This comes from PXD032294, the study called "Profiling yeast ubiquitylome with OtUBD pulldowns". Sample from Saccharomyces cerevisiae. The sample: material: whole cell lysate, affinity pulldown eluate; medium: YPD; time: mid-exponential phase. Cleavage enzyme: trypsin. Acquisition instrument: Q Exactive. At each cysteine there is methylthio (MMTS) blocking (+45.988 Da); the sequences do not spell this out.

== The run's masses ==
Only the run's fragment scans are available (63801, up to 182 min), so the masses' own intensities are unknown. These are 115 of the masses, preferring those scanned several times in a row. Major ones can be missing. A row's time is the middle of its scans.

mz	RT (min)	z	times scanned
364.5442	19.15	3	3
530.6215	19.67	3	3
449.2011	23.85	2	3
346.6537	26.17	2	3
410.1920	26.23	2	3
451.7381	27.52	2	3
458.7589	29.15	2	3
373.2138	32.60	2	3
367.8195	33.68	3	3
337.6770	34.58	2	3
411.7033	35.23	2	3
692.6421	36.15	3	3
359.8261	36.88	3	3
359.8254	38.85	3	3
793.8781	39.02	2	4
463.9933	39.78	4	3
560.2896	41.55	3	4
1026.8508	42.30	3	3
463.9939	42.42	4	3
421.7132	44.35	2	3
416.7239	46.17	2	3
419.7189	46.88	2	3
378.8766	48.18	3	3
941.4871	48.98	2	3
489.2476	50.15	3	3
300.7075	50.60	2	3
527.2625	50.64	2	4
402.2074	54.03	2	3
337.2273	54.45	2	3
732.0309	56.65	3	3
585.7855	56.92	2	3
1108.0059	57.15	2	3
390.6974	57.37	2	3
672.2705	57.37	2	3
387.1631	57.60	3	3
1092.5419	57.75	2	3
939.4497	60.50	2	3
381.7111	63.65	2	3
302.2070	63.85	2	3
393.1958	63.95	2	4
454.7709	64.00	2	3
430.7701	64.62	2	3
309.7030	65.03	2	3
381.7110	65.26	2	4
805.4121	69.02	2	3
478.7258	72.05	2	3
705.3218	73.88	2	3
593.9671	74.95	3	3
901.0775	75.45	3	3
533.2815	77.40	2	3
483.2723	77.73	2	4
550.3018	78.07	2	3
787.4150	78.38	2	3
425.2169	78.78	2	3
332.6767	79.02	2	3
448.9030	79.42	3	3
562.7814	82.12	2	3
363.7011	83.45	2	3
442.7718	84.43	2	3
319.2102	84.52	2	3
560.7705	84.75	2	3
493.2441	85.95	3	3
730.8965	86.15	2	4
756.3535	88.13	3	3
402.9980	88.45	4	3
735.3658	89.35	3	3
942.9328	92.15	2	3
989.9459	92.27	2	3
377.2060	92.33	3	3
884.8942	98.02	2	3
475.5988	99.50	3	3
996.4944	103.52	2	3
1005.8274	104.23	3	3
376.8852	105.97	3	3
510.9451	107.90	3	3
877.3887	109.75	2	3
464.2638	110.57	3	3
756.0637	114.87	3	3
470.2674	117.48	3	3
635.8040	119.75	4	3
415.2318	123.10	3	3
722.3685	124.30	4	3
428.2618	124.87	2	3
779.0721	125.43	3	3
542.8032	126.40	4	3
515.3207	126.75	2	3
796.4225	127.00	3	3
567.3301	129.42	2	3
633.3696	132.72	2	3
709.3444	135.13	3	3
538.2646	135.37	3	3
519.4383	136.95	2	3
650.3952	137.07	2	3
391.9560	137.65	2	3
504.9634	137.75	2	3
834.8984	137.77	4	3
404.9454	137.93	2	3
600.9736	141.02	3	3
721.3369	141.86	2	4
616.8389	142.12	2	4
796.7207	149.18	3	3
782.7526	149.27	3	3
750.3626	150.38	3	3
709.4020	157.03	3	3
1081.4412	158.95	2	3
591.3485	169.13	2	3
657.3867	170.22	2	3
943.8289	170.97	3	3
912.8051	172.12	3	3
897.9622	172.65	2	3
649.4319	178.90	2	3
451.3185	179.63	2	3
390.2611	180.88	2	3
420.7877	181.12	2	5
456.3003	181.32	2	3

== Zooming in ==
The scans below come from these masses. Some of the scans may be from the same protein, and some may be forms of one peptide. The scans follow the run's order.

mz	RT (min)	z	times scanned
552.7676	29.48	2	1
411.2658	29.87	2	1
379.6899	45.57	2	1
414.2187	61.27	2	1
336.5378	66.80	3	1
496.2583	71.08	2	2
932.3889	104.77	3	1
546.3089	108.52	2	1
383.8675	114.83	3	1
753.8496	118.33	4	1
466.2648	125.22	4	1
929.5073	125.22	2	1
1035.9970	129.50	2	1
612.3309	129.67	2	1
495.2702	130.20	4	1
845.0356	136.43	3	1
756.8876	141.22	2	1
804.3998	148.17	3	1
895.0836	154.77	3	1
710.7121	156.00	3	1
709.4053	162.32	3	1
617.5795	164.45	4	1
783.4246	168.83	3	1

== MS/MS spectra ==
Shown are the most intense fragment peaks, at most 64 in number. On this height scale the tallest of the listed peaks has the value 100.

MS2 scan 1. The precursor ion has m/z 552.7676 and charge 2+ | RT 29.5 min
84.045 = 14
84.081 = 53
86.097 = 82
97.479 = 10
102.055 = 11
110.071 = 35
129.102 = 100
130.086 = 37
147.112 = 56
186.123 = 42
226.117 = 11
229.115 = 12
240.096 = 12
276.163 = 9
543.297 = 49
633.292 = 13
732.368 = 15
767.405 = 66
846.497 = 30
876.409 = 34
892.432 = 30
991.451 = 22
Fragment assignments: 84.045 = E-H2O immonium | 86.097 = L/I immonium | 102.055 = E immonium | 229.115 = b2 | 276.163 = y2 | 633.292 = y5 | 732.368 = y6 | 876.409 = y8 | 991.451 = y9
Putative peptide: IDGSVNNETR - 98%

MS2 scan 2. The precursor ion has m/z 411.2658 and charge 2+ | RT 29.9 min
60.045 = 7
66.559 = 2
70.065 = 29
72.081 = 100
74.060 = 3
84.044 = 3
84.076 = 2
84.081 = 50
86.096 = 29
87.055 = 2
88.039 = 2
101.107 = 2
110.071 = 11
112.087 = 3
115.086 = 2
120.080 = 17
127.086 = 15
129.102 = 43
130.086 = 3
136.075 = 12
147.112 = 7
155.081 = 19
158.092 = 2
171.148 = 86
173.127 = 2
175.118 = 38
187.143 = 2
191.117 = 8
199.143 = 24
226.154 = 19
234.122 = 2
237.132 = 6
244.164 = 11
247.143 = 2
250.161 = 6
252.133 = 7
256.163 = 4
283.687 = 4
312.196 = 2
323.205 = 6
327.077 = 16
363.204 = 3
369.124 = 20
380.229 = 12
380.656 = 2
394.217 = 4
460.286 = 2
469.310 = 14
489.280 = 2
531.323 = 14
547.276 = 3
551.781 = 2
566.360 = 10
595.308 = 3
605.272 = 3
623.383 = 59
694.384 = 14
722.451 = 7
Fragment assignments: 70.065 = P immonium | 72.081 = V immonium | 84.081 = K-NH3 immonium | 101.107 = K immonium | 127.086 = int(GP-CO) | 129.102 = y1-H2O | 130.086 = y1-NH3 | 147.112 = y1 | 155.081 = int(GP) | 171.148 = a2 | 199.143 = b2 | 226.154 = y2-H2O | 244.164 = y2 | 252.133 = int(GPP) | 256.163 = b3 | 283.687 = y5 2+ | 312.196 = y6 2+ | 323.205 = int(PPK) | 380.229 = int(GPPK) | 469.310 = y4 | 566.360 = y5 | 623.383 = y6 | 722.451 = y7
Putative peptide: VVGPPKPK - 99%

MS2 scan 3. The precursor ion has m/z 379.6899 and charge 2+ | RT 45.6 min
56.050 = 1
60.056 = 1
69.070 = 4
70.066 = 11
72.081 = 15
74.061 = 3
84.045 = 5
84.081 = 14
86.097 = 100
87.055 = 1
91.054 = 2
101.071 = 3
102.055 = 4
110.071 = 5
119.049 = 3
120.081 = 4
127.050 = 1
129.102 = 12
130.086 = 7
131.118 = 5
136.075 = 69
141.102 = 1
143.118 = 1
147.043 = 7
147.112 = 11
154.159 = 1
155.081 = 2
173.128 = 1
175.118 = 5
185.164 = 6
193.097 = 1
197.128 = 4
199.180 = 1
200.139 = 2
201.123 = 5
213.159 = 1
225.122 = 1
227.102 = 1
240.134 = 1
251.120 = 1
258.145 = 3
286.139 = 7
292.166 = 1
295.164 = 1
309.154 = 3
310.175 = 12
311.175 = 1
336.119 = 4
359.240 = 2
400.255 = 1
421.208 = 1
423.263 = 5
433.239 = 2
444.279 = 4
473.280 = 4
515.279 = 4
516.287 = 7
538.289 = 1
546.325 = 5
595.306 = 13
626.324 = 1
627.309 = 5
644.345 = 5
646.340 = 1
Fragment assignments: none made
Putative peptide: none found

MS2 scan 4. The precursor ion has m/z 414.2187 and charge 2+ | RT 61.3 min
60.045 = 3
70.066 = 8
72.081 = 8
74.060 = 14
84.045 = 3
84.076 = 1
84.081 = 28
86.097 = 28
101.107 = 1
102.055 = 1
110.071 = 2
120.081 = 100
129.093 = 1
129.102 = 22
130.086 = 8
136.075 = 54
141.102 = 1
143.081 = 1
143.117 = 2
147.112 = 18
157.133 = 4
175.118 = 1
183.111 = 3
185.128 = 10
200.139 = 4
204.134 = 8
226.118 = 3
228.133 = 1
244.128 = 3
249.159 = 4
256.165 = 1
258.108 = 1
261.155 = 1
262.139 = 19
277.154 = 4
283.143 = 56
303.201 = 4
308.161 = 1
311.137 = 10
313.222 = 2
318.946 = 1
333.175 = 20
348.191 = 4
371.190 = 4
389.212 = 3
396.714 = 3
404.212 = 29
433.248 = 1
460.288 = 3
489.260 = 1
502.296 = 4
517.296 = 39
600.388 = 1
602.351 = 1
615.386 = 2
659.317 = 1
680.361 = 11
Fragment assignments: 84.081 = K-NH3 immonium | 86.097 = L/I immonium | 101.107 = K immonium | 120.081 = F immonium | 129.102 = y1-H2O | 130.086 = y1-NH3 | 136.075 = Y immonium | 143.081 = int(AA) | 147.112 = y1 | 157.133 = int(IA-CO) | 185.128 = int(IA) | 244.128 = y2-H2O | 249.159 = int(YI-CO) | 256.165 = int(IAA) | 258.108 = int(AAD) | 262.139 = y2 | 277.154 = int(YI) | 283.143 = a2 | 311.137 = b2 | 333.175 = y3 | 348.191 = int(YIA) | 371.190 = int(IAAD) | 404.212 = y4 | 517.296 = y5 | 680.361 = y6
Putative peptide: FYIAADK - 99%

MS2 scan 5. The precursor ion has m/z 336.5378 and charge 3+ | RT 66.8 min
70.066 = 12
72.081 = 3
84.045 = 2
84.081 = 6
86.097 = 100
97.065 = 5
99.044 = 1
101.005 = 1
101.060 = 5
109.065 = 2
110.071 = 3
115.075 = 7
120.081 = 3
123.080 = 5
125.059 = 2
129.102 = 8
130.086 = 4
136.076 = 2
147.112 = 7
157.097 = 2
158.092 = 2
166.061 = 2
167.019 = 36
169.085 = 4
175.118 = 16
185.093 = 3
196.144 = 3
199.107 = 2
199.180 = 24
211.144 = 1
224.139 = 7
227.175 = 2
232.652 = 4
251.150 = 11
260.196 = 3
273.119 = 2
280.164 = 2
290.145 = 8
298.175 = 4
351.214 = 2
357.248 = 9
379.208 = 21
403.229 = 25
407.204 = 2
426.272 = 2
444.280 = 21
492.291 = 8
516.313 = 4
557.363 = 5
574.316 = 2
Fragment assignments: 84.045 = Q-NH3 immonium | 86.097 = L/I immonium | 110.071 = H immonium | 158.092 = y1-NH3 | 175.118 = y1 | 199.180 = int(IL-CO) | 227.175 = int(IL) | 251.150 = b2 | 273.119 = y2-NH3 | 290.145 = y2 | 351.214 = a3 | 379.208 = b3 | 403.229 = y3 | 492.291 = b4 | 516.313 = y4
Putative peptide: IHQILLDR - 99%

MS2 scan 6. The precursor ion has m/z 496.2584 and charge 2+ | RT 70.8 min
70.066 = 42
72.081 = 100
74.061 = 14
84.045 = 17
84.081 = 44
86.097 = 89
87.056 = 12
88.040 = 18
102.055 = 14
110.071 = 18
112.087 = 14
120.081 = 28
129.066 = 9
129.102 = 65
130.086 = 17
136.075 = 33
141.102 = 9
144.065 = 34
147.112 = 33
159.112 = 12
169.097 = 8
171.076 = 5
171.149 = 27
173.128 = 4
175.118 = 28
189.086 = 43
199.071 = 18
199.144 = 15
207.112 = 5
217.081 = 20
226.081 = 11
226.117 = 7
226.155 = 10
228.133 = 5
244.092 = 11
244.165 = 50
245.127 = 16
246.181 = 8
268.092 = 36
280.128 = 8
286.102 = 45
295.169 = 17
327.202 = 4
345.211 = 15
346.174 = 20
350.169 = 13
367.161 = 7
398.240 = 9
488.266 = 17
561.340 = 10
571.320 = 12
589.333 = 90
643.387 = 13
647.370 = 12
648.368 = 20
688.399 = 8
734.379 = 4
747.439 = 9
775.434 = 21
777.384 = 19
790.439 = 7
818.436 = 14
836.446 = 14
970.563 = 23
Fragment assignments: 70.066 = P immonium | 72.081 = V immonium | 74.061 = T immonium | 84.081 = K-NH3 immonium | 88.040 = a1 | 120.081 = F immonium | 129.102 = y1-H2O | 130.086 = y1-NH3 | 147.112 = y1 | 189.086 = a2 | 199.071 = b2-H2O | 217.081 = b2 | 226.155 = y2-H2O | 244.165 = y2 | 245.127 = int(PF) | 286.102 = b3-H2O | 295.169 = y5 2+ | 327.202 = y3-H2O | 345.211 = y3 | 346.174 = int(PFT) | 571.320 = y5-H2O | 589.333 = y5 | 688.399 = y6 | 775.434 = y7
Putative peptide: DTSVPFTPK - 99%

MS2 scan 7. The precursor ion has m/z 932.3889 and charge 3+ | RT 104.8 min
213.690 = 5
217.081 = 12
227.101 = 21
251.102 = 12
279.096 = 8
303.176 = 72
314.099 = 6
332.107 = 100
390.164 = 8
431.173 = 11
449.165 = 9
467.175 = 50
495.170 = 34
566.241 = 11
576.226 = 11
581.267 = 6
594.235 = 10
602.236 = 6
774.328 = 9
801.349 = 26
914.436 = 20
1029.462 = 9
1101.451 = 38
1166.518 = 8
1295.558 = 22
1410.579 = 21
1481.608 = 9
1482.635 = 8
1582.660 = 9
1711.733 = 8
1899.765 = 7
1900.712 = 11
Fragment assignments: 217.081 = b2 | 227.101 = int(PE) | 251.102 = int(DY-CO) | 279.096 = int(DY) | 303.176 = y2 | 314.099 = b3-H2O | 332.107 = b3 | 390.164 = int(PEY) | 467.175 = a4 | 495.170 = b4 | 566.241 = a5 | 576.226 = b5-H2O | 581.267 = y4 | 594.235 = b5 | 801.349 = y6 | 914.436 = y7 | 1029.462 = y8 | 1101.451 = y18 2+ | 1166.518 = y9 | 1295.558 = y10 | 1410.579 = y11 | 1481.608 = y12 | 1582.660 = y13 | 1711.733 = y14
Putative peptide: TDDYVPEYTETAN(+0.98)EHDLGYYDQR - 99%

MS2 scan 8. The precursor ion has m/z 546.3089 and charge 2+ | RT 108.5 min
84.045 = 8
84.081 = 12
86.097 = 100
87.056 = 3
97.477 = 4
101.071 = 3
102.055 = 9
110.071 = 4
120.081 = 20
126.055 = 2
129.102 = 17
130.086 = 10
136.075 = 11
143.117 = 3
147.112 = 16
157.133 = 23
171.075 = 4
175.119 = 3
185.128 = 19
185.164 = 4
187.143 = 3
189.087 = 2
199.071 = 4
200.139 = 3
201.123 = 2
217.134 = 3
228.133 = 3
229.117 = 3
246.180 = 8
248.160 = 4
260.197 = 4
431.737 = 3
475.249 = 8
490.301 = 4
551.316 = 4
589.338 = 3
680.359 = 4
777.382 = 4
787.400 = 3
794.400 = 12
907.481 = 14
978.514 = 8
Fragment assignments: 84.045 = E-H2O immonium | 84.081 = K-NH3 immonium | 86.097 = L/I immonium | 87.056 = N immonium | 102.055 = E immonium | 120.081 = F immonium | 129.102 = y1-H2O | 130.086 = y1-NH3 | 147.112 = y1 | 157.133 = a2 | 185.128 = b2 | 200.139 = int(LN-CO) | 228.133 = int(LN) | 260.197 = y2 | 551.316 = y5 | 680.359 = y6 | 777.382 = y7-NH3 | 794.400 = y7 | 907.481 = y8 | 978.514 = y9
Putative peptide: LALNEGSFLK - 99%

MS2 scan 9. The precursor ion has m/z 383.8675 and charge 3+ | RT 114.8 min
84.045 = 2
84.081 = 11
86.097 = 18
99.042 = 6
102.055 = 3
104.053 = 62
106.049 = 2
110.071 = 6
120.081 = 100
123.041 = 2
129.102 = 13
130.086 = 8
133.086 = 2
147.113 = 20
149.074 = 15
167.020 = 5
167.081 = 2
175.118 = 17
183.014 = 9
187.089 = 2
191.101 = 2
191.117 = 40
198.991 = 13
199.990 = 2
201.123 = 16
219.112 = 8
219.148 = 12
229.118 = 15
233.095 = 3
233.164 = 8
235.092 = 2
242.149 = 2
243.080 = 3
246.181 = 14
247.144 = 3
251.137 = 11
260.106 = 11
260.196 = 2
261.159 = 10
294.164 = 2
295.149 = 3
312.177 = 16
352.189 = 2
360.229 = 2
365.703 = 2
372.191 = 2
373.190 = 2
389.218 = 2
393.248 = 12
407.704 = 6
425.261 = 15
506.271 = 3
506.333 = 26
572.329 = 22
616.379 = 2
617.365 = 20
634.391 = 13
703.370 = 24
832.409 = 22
Fragment assignments: 84.045 = E-H2O immonium | 86.097 = L/I immonium | 102.055 = E immonium | 104.053 = M immonium | 110.071 = H immonium | 120.081 = F immonium | 175.118 = y1 | 191.117 = a2 | 201.123 = int(VE-CO) | 219.112 = b2 | 219.148 = int(FV-CO) | 229.118 = int(VE) | 233.164 = int(FI-CO) | 247.144 = int(FV) | 261.159 = int(FI) | 294.164 = y2-H2O | 295.149 = y2-NH3 | 312.177 = y2 | 352.189 = y5 2+ | 407.704 = y6-H2O 2+ | 425.261 = y3 | 572.329 = y4 | 703.370 = y5 | 832.409 = y6
Putative peptide: AFVEMFIHR - 99%

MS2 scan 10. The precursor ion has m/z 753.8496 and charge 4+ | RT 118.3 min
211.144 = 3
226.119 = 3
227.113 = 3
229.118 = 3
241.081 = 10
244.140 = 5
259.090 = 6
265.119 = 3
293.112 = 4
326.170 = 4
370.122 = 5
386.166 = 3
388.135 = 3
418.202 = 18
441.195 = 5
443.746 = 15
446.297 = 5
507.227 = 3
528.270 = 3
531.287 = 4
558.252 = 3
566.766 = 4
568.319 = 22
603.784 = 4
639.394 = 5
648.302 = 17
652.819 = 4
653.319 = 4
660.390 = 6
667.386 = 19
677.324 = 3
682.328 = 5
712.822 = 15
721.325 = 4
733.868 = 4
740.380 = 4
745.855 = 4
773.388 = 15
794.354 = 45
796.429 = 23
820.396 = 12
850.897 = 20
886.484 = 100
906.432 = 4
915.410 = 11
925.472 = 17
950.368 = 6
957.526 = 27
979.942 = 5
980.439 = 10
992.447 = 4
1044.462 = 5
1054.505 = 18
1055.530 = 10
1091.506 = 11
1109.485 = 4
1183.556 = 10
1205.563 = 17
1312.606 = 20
Fragment assignments: 211.144 = int(PL) | 227.113 = b2-NH3 | 229.118 = int(VE) | 241.081 = int(EE-H2O) | 244.140 = b2 | 259.090 = int(EE) | 265.119 = int(YE-CO) | 293.112 = int(YE) | 370.122 = int(EEE-H2O) | 388.135 = int(EEE) | 418.202 = y3 | 558.252 = y9-NH3 2+ | 566.766 = y9 2+ | 568.319 = b5 | 639.394 = a6 | 648.302 = y10 2+ | 667.386 = b6 | 712.822 = y11 2+ | 794.354 = y12 2+ | 796.429 = b7 | 850.897 = y13 2+ | 915.410 = y14 2+ | 925.472 = b8 | 979.942 = y15 2+ | 980.439 = y15 2+ isotope | 1044.462 = y16 2+ | 1054.505 = b9 | 1183.556 = b10 | 1312.606 = b11
Putative peptide: SRPLNVEEEEEIYEYSNELRDQDR - 99%

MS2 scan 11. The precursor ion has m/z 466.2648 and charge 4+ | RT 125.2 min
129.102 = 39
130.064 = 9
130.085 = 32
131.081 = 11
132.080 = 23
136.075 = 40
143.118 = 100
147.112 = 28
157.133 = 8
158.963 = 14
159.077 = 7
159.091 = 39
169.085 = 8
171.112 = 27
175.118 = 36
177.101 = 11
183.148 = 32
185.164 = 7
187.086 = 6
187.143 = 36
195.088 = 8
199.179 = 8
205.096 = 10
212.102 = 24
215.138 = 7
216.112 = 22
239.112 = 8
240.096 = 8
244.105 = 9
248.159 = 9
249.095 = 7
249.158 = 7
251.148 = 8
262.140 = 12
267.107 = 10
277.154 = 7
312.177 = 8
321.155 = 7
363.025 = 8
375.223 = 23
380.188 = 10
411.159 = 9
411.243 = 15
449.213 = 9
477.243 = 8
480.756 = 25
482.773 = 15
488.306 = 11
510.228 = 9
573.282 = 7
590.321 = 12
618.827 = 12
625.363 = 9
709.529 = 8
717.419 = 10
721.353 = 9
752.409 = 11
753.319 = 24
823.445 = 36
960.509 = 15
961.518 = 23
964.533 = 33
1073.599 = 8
Fragment assignments: 136.075 = Y immonium | 143.118 = a2 | 171.112 = b2 | 175.118 = y1 | 312.177 = y2 | 411.243 = y3 | 480.756 = y8 2+ | 618.827 = y10 2+ | 752.409 = y6 | 823.445 = y7 | 960.509 = y8 | 1073.599 = y9
Putative peptide: GIASALIYLHANNIVHR - 99%
Likely also present: FGWDTHGVPIEHIIDK, charge 4, m/z 466.74; its peaks: 147.112 = y1 | 205.096 = b2 | 262.140 = y2 | 375.223 = y3 | 488.306 = y4 | 625.363 = y5 | 964.533 = y8

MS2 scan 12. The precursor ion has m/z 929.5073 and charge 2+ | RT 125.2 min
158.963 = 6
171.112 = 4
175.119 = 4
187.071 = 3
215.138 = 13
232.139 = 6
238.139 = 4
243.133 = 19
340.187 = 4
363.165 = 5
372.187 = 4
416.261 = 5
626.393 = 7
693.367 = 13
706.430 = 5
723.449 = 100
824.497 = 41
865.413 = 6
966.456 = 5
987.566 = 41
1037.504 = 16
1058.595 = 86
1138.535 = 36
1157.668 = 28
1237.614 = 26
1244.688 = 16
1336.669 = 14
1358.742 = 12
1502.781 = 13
Fragment assignments: 171.112 = int(IG) | 175.119 = y1 | 215.138 = a2 | 243.133 = b2 | 372.187 = int(IGSN) | 416.261 = y4 | 626.393 = y6 | 706.430 = y7-NH3 | 723.449 = y7 | 824.497 = y8 | 987.566 = y9 | 1058.595 = y10 | 1157.668 = y11 | 1244.688 = y12 | 1358.742 = y13 | 1502.781 = y15
Putative peptide: LEIGSNSVAYTPPIGAIR - 99%

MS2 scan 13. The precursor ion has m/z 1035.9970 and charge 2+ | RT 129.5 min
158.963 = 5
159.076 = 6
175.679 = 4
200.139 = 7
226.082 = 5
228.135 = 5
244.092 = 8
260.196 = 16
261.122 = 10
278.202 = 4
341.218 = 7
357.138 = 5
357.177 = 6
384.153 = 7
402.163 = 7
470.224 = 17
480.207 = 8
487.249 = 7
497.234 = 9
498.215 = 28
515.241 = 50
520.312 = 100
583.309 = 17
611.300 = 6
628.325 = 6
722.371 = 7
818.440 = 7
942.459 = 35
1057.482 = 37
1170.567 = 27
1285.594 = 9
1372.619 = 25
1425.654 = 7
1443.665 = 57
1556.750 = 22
Fragment assignments: 159.076 = b2 | 200.139 = int(NL-CO) | 226.082 = int(EN-H2O) | 228.135 = int(NL) | 244.092 = int(EN) | 260.196 = y2 | 261.122 = int(PY) | 341.218 = int(NLI) | 357.177 = int(ENL) | 384.153 = b4-H2O | 402.163 = b4 | 487.249 = a5 | 497.234 = b5-H2O | 498.215 = b5-NH3 | 515.241 = b5 | 520.312 = y4 | 611.300 = b6-NH3 | 628.325 = b6 | 722.371 = y6 | 942.459 = y8 | 1057.482 = y9 | 1170.567 = y10 | 1285.594 = y11 | 1372.619 = y12 | 1425.654 = y13-H2O | 1443.665 = y13 | 1556.750 = y14
Putative peptide: SAENLIASDLN(+0.98)GYSDPYLK - 99%

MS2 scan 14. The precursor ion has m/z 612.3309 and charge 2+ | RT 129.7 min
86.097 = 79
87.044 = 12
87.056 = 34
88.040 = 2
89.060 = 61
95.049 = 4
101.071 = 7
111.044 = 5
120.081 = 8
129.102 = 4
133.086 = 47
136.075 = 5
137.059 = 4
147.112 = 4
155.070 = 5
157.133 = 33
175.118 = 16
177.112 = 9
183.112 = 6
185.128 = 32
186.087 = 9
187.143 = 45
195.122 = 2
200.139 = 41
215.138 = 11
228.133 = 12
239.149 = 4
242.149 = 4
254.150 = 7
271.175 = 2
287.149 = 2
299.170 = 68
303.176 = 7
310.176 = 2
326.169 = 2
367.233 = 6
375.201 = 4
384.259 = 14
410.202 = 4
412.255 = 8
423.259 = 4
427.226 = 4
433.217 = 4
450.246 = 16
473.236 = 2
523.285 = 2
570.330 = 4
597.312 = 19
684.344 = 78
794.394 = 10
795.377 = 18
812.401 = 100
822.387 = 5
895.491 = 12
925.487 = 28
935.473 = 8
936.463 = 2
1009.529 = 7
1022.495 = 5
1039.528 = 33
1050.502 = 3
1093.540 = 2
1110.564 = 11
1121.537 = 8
Fragment assignments: 86.097 = L/I immonium | 87.056 = N immonium | 101.071 = Q immonium | 120.081 = F immonium | 157.133 = a2 | 175.118 = y1 | 185.128 = b2 | 186.087 = int(AN) | 200.139 = int(NI-CO) | 228.133 = int(NI) | 242.149 = int(IQ) | 271.175 = a3 | 299.170 = b3 | 303.176 = y2 | 384.259 = a4 | 412.255 = b4 | 427.226 = int(ANIQ) | 433.217 = y3-NH3 | 450.246 = y3 | 523.285 = b5-NH3 | 597.312 = y4 | 684.344 = y5 | 794.394 = y6-H2O | 795.377 = y6-NH3 | 812.401 = y6 | 925.487 = y7 | 1022.495 = y8-NH3 | 1039.528 = y8 | 1093.540 = y9-NH3 | 1110.564 = y9
Putative peptide: LANIQSFFQR - 99%

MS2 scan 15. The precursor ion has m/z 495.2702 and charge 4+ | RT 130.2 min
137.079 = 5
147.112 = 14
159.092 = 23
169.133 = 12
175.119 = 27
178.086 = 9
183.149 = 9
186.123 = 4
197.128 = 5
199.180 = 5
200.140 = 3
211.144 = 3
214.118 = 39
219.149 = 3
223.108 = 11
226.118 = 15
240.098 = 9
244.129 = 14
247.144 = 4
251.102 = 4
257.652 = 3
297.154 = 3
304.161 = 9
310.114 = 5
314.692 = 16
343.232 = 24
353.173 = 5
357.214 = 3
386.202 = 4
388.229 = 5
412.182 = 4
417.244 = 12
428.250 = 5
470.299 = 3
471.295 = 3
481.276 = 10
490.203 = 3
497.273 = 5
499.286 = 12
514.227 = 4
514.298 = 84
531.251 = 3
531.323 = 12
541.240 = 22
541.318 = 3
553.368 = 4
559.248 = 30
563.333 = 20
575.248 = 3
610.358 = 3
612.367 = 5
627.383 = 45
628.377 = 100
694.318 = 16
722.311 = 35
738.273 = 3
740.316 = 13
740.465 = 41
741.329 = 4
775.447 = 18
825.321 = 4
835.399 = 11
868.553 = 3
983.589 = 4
Fragment assignments: 175.119 = y1 | 183.149 = int(LP-CO) | 211.144 = int(LP) | 244.129 = int(DK) | 257.652 = y4 2+ | 304.161 = y2 | 357.214 = int(DKL) | 386.202 = int(AADK) | 412.182 = b4-H2O | 417.244 = y3 | 428.250 = int(ADKL) | 470.299 = int(DKLL) | 497.273 = y4-NH3 | 514.298 = y4 | 559.248 = b5-H2O | 563.333 = y10 2+ | 610.358 = y5-NH3 | 627.383 = y5 | 722.311 = b6-H2O | 740.316 = b6 | 740.465 = y6 | 835.399 = b7-H2O | 868.553 = y7 | 983.589 = y8
Putative peptide: EGDKFYIAADKLLPIER - 99%

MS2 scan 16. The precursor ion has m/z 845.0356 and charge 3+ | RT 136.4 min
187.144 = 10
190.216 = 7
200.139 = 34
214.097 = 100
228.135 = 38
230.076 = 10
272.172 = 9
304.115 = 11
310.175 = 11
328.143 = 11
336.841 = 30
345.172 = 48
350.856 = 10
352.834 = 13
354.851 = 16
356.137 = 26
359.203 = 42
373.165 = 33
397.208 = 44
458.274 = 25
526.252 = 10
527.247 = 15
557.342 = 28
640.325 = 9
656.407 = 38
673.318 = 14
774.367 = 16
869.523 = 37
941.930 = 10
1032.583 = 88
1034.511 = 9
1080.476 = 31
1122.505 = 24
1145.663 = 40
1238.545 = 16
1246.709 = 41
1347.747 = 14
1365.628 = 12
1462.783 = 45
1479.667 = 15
Fragment assignments: 304.115 = int(DST) | 310.175 = y2 | 345.172 = a2 | 373.165 = b2 | 397.208 = y3 | 526.252 = y4 | 673.318 = y5 | 774.367 = y6 | 1080.476 = y18 2+ | 1122.505 = y9 | 1365.628 = y11 | 1479.667 = y12
Putative peptide: WWYDSTDVNKDSNFTFESYK isolated at M+1 - 90%

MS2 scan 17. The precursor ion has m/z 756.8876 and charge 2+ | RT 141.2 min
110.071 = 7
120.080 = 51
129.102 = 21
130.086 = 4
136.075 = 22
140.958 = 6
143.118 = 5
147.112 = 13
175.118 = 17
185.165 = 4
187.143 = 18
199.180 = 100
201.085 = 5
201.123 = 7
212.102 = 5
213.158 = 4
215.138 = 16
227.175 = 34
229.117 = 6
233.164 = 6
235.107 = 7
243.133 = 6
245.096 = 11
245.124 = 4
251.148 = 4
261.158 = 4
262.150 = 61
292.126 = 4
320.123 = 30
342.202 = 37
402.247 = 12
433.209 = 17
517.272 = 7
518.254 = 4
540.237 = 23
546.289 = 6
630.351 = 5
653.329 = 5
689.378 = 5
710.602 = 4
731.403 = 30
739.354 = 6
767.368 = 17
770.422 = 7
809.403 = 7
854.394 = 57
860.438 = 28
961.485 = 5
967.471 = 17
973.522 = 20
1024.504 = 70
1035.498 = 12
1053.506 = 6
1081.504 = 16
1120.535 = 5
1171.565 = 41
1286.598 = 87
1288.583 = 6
Fragment assignments: 120.080 = F immonium | 136.075 = Y immonium | 175.118 = y1 | 199.180 = a2 | 201.123 = int(LS) | 227.175 = b2 | 229.117 = int(ID) | 245.124 = y2-NH3 | 262.150 = y2 | 320.123 = int(DFG) | 342.202 = b3 | 433.209 = int(IDFG) | 540.237 = y4 | 546.289 = b5 | 653.329 = y5 | 767.368 = y6 | 854.394 = y7 | 860.438 = b8 | 967.471 = y8 | 973.522 = b9 | 1024.504 = y9 | 1171.565 = y10 | 1286.598 = y11
Putative peptide: IIDFGLSNIYDSR - 50%; alternatively IIDFGLSNLYDSR - 50%
The sequence fits with Ile and with Leu.

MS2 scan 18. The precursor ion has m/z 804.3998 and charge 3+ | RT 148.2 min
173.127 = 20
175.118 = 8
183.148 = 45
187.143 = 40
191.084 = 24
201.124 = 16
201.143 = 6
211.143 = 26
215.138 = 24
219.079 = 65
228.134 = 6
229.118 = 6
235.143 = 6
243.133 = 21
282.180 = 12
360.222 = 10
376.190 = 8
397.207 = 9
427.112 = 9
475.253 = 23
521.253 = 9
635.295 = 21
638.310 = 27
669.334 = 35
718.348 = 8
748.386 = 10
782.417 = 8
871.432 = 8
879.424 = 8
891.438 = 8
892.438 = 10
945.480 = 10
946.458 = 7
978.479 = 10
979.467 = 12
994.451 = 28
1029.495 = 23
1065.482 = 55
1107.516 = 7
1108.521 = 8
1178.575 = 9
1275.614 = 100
Fragment assignments: 175.118 = y1 | 215.138 = a2 | 243.133 = b2 | 376.190 = y3 | 475.253 = y4 | 669.334 = y6 | 782.417 = y7 | 945.480 = y8
Putative peptide: ELIKDFFTLN(+0.98)DEYIGHVSNR - 80%

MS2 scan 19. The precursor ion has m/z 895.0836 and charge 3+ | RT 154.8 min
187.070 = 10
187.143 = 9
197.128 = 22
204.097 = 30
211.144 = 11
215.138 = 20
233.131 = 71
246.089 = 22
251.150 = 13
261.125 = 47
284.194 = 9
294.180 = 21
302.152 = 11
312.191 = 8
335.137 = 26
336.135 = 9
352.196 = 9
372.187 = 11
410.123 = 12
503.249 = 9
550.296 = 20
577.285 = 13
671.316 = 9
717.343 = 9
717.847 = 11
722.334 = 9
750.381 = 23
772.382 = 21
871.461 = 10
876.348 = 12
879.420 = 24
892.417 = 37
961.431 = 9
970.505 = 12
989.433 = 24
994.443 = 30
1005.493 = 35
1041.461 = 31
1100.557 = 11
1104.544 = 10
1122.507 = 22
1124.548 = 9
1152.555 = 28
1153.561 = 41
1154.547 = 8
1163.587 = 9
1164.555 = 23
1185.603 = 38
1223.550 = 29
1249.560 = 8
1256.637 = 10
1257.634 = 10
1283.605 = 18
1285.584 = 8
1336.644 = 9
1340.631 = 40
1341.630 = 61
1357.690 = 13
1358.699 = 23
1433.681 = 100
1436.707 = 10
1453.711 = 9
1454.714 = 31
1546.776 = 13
Fragment assignments: 197.128 = b2-CH4SO | 233.131 = a2 | 261.125 = b2 | 294.180 = int(PLT-H2O) | 312.191 = int(PLT) | 410.123 = b3 | 550.296 = y4 | 717.343 = y12 2+ | 717.847 = y12 2+ isotope | 750.381 = y6 | 879.420 = y7 | 994.443 = y8 | 1005.493 = y17-NH3 2+ | 1122.507 = y9 | 1223.550 = y10 | 1249.560 = b10 | 1336.644 = y11 | 1433.681 = y12 | 1546.776 = y13
Putative peptide: M(+15.99)LCVFNTHQIPLTQDEAEFLDR isolated at M+1 - 98%

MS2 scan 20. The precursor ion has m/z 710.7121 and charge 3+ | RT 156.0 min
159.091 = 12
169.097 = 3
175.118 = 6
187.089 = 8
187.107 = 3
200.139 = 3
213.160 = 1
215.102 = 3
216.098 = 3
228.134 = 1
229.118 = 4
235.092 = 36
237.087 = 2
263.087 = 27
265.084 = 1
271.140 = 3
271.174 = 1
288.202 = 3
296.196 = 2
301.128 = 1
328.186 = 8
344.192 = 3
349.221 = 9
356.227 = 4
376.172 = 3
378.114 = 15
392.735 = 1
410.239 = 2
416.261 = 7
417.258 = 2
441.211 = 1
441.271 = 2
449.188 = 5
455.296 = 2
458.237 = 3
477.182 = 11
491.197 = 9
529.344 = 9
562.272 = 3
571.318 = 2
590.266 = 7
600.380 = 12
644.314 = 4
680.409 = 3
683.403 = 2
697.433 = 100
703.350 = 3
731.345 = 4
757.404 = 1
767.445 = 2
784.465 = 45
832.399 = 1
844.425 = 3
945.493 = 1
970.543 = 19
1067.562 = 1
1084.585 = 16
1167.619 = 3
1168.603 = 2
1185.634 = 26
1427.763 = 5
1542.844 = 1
Fragment assignments: 159.091 = W immonium | 169.097 = int(PA) | 175.118 = y1 | 187.107 = int(DV-CO) | 213.160 = int(VL) | 215.102 = int(DV) | 216.098 = int(TN) | 229.118 = int(LD) | 235.092 = a2 | 263.087 = b2 | 271.174 = y2-NH3 | 288.202 = y2 | 301.128 = int(NW) | 328.186 = int(LDV) | 344.192 = int(K(+114.04)T) | 349.221 = y6 2+ | 356.227 = int(LK(+114.04)) | 376.172 = b3 | 378.114 = int(CLD) | 392.735 = y7 2+ | 410.239 = int(PALQ) | 416.261 = y3 | 441.271 = int(LDVL) | 455.296 = int(VLK(+114.04)) | 458.237 = int(K(+114.04)TN) | 477.182 = int(CLDV) | 491.197 = b4 | 529.344 = y4 | 562.272 = a5 | 571.318 = int(LK(+114.04)TN) | 590.266 = b5 | 600.380 = y5 | 644.314 = int(K(+114.04)TNW) | 680.409 = y6-NH3 | 697.433 = y6 | 703.350 = b6 | 767.445 = y7-NH3 | 784.465 = y7 | 945.493 = b7 | 970.543 = y8 | 1067.562 = y9-NH3 | 1084.585 = y9 | 1167.619 = y10-H2O | 1168.603 = y10-NH3 | 1185.634 = y10 | 1427.763 = y11
Putative peptide: ICLDVLK(+114.04)TNWSPALQIR - 90%

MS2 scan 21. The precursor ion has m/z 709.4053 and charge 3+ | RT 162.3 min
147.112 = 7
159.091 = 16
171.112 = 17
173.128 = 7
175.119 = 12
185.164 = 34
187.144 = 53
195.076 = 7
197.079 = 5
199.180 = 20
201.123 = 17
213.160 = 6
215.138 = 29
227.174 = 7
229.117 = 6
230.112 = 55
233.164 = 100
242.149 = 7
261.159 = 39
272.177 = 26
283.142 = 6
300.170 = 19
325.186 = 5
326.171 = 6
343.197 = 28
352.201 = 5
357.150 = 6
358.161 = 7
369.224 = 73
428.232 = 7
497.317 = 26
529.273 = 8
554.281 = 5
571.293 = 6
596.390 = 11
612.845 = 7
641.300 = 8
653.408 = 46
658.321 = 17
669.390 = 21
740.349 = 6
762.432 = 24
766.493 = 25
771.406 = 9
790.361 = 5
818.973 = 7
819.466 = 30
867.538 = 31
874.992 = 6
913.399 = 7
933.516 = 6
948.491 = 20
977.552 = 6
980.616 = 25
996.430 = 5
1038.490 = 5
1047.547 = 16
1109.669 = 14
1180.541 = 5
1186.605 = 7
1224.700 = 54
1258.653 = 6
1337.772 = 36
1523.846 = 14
Fragment assignments: 159.091 = W immonium | 171.112 = int(LG) | 175.119 = y1 | 187.144 = int(IT-CO) | 201.123 = int(ID-CO) | 215.138 = int(IT) | 229.117 = int(ID) | 230.112 = int(TQ) | 233.164 = a2 | 242.149 = int(QL) | 261.159 = b2 | 272.177 = int(LW-CO) | 300.170 = int(LW) | 325.186 = int(ITQ-H2O) | 343.197 = int(ITQ) | 352.201 = y3-NH3 | 358.161 = int(IDE) | 369.224 = y3 | 497.317 = y4 | 529.273 = int(TQLW) | 596.390 = y5 | 612.845 = y11 2+ | 653.408 = y6 | 669.390 = y12 2+ | 762.432 = y13 2+ | 766.493 = y7 | 771.406 = b6-H2O | 818.973 = y14 2+ | 867.538 = y8 | 933.516 = y16 2+ | 980.616 = y9 | 1109.669 = y10 | 1224.700 = y11 | 1337.772 = y12 | 1523.846 = y13
Putative peptide: FITQLWIDELTLGVKPPR - 99%

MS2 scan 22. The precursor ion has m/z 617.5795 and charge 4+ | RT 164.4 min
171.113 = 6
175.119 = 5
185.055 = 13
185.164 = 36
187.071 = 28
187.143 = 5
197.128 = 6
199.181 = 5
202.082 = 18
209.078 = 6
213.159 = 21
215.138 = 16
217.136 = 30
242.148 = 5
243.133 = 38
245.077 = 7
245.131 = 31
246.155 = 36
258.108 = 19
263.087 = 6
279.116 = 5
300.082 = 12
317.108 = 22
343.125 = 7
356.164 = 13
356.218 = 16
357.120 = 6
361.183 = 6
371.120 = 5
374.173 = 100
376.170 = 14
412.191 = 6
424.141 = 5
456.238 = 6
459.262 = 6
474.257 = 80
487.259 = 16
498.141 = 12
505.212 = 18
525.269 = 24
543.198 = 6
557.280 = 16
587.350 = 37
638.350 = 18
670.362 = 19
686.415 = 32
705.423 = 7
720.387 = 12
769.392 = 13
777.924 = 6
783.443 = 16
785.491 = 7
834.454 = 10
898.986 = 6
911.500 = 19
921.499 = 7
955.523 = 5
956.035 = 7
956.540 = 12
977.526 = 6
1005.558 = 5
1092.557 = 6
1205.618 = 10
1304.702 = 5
Fragment assignments: 185.055 = b2-NH3 | 202.082 = b2 | 242.148 = int(AAV) | 258.108 = int(DAA) | 300.082 = b3-NH3 | 317.108 = b3 | 356.218 = int(LEI) | 371.120 = b4-NH3 | 456.238 = y4-H2O | 474.257 = y4 | 720.387 = y6 | 777.924 = y13 2+ | 834.454 = y14 2+ | 898.986 = y15 2+ | 955.523 = y16 2+ | 977.526 = y8 | 1092.557 = y9 | 1205.618 = y10 | 1304.702 = y11
Putative peptide: SNDAAVLEILHVLDKEFVPTEK - 99%

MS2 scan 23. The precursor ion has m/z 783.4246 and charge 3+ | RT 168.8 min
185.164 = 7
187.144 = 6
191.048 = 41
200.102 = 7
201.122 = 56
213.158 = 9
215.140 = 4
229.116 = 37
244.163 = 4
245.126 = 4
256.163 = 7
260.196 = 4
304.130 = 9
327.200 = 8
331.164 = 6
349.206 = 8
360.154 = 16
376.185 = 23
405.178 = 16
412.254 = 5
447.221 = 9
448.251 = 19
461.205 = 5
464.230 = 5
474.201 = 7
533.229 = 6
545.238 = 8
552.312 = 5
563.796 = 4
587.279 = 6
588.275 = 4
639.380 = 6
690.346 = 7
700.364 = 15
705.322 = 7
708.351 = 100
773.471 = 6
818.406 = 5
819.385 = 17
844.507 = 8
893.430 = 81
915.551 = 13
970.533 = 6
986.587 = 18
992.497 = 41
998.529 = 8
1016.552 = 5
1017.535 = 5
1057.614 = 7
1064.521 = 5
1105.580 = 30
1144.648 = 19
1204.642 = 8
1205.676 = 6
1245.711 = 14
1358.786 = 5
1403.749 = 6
Fragment assignments: 185.164 = int(VL-CO) | 200.102 = int(AQ) | 201.122 = a2 | 213.158 = int(VL) | 229.116 = b2 | 245.126 = int(PF) | 349.206 = y3 | 360.154 = int(PFD) | 376.185 = b3 | 412.254 = int(IAQV) | 447.221 = b4 | 464.230 = y4 | 587.279 = b6-H2O | 690.346 = y6-H2O | 700.364 = b7-H2O | 708.351 = y6 | 818.406 = y7-H2O | 819.385 = y7-NH3 | 893.430 = y8 | 992.497 = y9 | 998.529 = b11-H2O | 1105.580 = y10 | 1204.642 = y11 | 1403.749 = y13
Putative peptide: DIFAGTIGGIAQVLVGQPFDTTK - 99%

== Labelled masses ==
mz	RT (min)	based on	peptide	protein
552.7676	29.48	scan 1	IDGSVNNETR	IRC5
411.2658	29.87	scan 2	VVGPPKPK	GAR1
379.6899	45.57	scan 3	unknown	-
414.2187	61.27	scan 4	FYIAADK	GAR1
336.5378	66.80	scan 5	IHQILLDR	SKI2
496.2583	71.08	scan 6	DTSVPFTPK	KIN1
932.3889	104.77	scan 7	TDDYVPEYTETAN(+0.98)EHDLGYYDQR	RCR1
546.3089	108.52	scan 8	LALNEGSFLK	IRC5
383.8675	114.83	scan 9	AFVEMFIHR	MET12
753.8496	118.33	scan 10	SRPLNVEEEEEIYEYSNELRDQDR	FTH1
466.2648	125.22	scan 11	GIASALIYLHANNIVHR	KIN1
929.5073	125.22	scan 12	LEIGSNSVAYTPPIGAIR	TCB1
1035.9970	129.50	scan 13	SAENLIASDLN(+0.98)GYSDPYLK	TCB1
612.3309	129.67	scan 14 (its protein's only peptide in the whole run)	LANIQSFFQR	TVP23 (rests on one peptide)
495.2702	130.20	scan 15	EGDKFYIAADKLLPIER	GAR1
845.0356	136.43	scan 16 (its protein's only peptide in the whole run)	WWYDSTDVNKDSNFTFESYK isolated at M+1	TVP23 (rests on one peptide)
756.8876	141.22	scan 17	IIDFGLSNIYDSR (I or L uncertain)	KIN1
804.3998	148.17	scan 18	ELIKDFFTLN(+0.98)DEYIGHVSNR (uncertain)	IRC5, if the peptide is right
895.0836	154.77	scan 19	M(+15.99)LCVFNTHQIPLTQDEAEFLDR isolated at M+1	SKI2
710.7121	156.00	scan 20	ICLDVLK(+114.04)TNWSPALQIR	UBC13
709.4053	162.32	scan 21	FITQLWIDELTLGVKPPR	TCB1
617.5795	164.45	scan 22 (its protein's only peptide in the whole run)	SNDAAVLEILHVLDKEFVPTEK	DST1 (rests on one peptide)
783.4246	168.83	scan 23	DIFAGTIGGIAQVLVGQPFDTTK	YMC2

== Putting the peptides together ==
- Scans 1 and 8: 2 peptides of Uncharacterized ATP-dependent helicase IRC5 (IRC5, P43610). These scans cover residues 649-658 and 763-772 of its 853 residues. Scan 18 may belong here too.
- Scans 2, 4 and 15: 3 peptides of H/ACA ribonucleoprotein complex subunit GAR1 (GAR1, P28007). These scans cover residues 105-121 and 128-135 of its 205 residues.
- Scans 5 and 19: 2 peptides of Antiviral helicase SKI2 (SKI2, P35207). These scans cover residues 1032-1039 and 1185-1206 of its 1287 residues.
- Scans 6, 11 and 17: 3 peptides of Serine/threonine protein kinase KIN1 (KIN1, P13185). These scans cover residues 252-268, 285-297 and 559-567 of its 1064 residues.
- Scans 12, 13 and 21: 3 peptides of Tricalbin-1 (TCB1, Q12466). These scans cover residues 215-232, 644-661 and 1000-1018 of its 1186 residues.
- Scans 14 and 16: 2 peptides of Golgi apparatus membrane protein TVP23 (TVP23, P38962). These scans cover residues 74-93 and 189-198 of its 199 residues.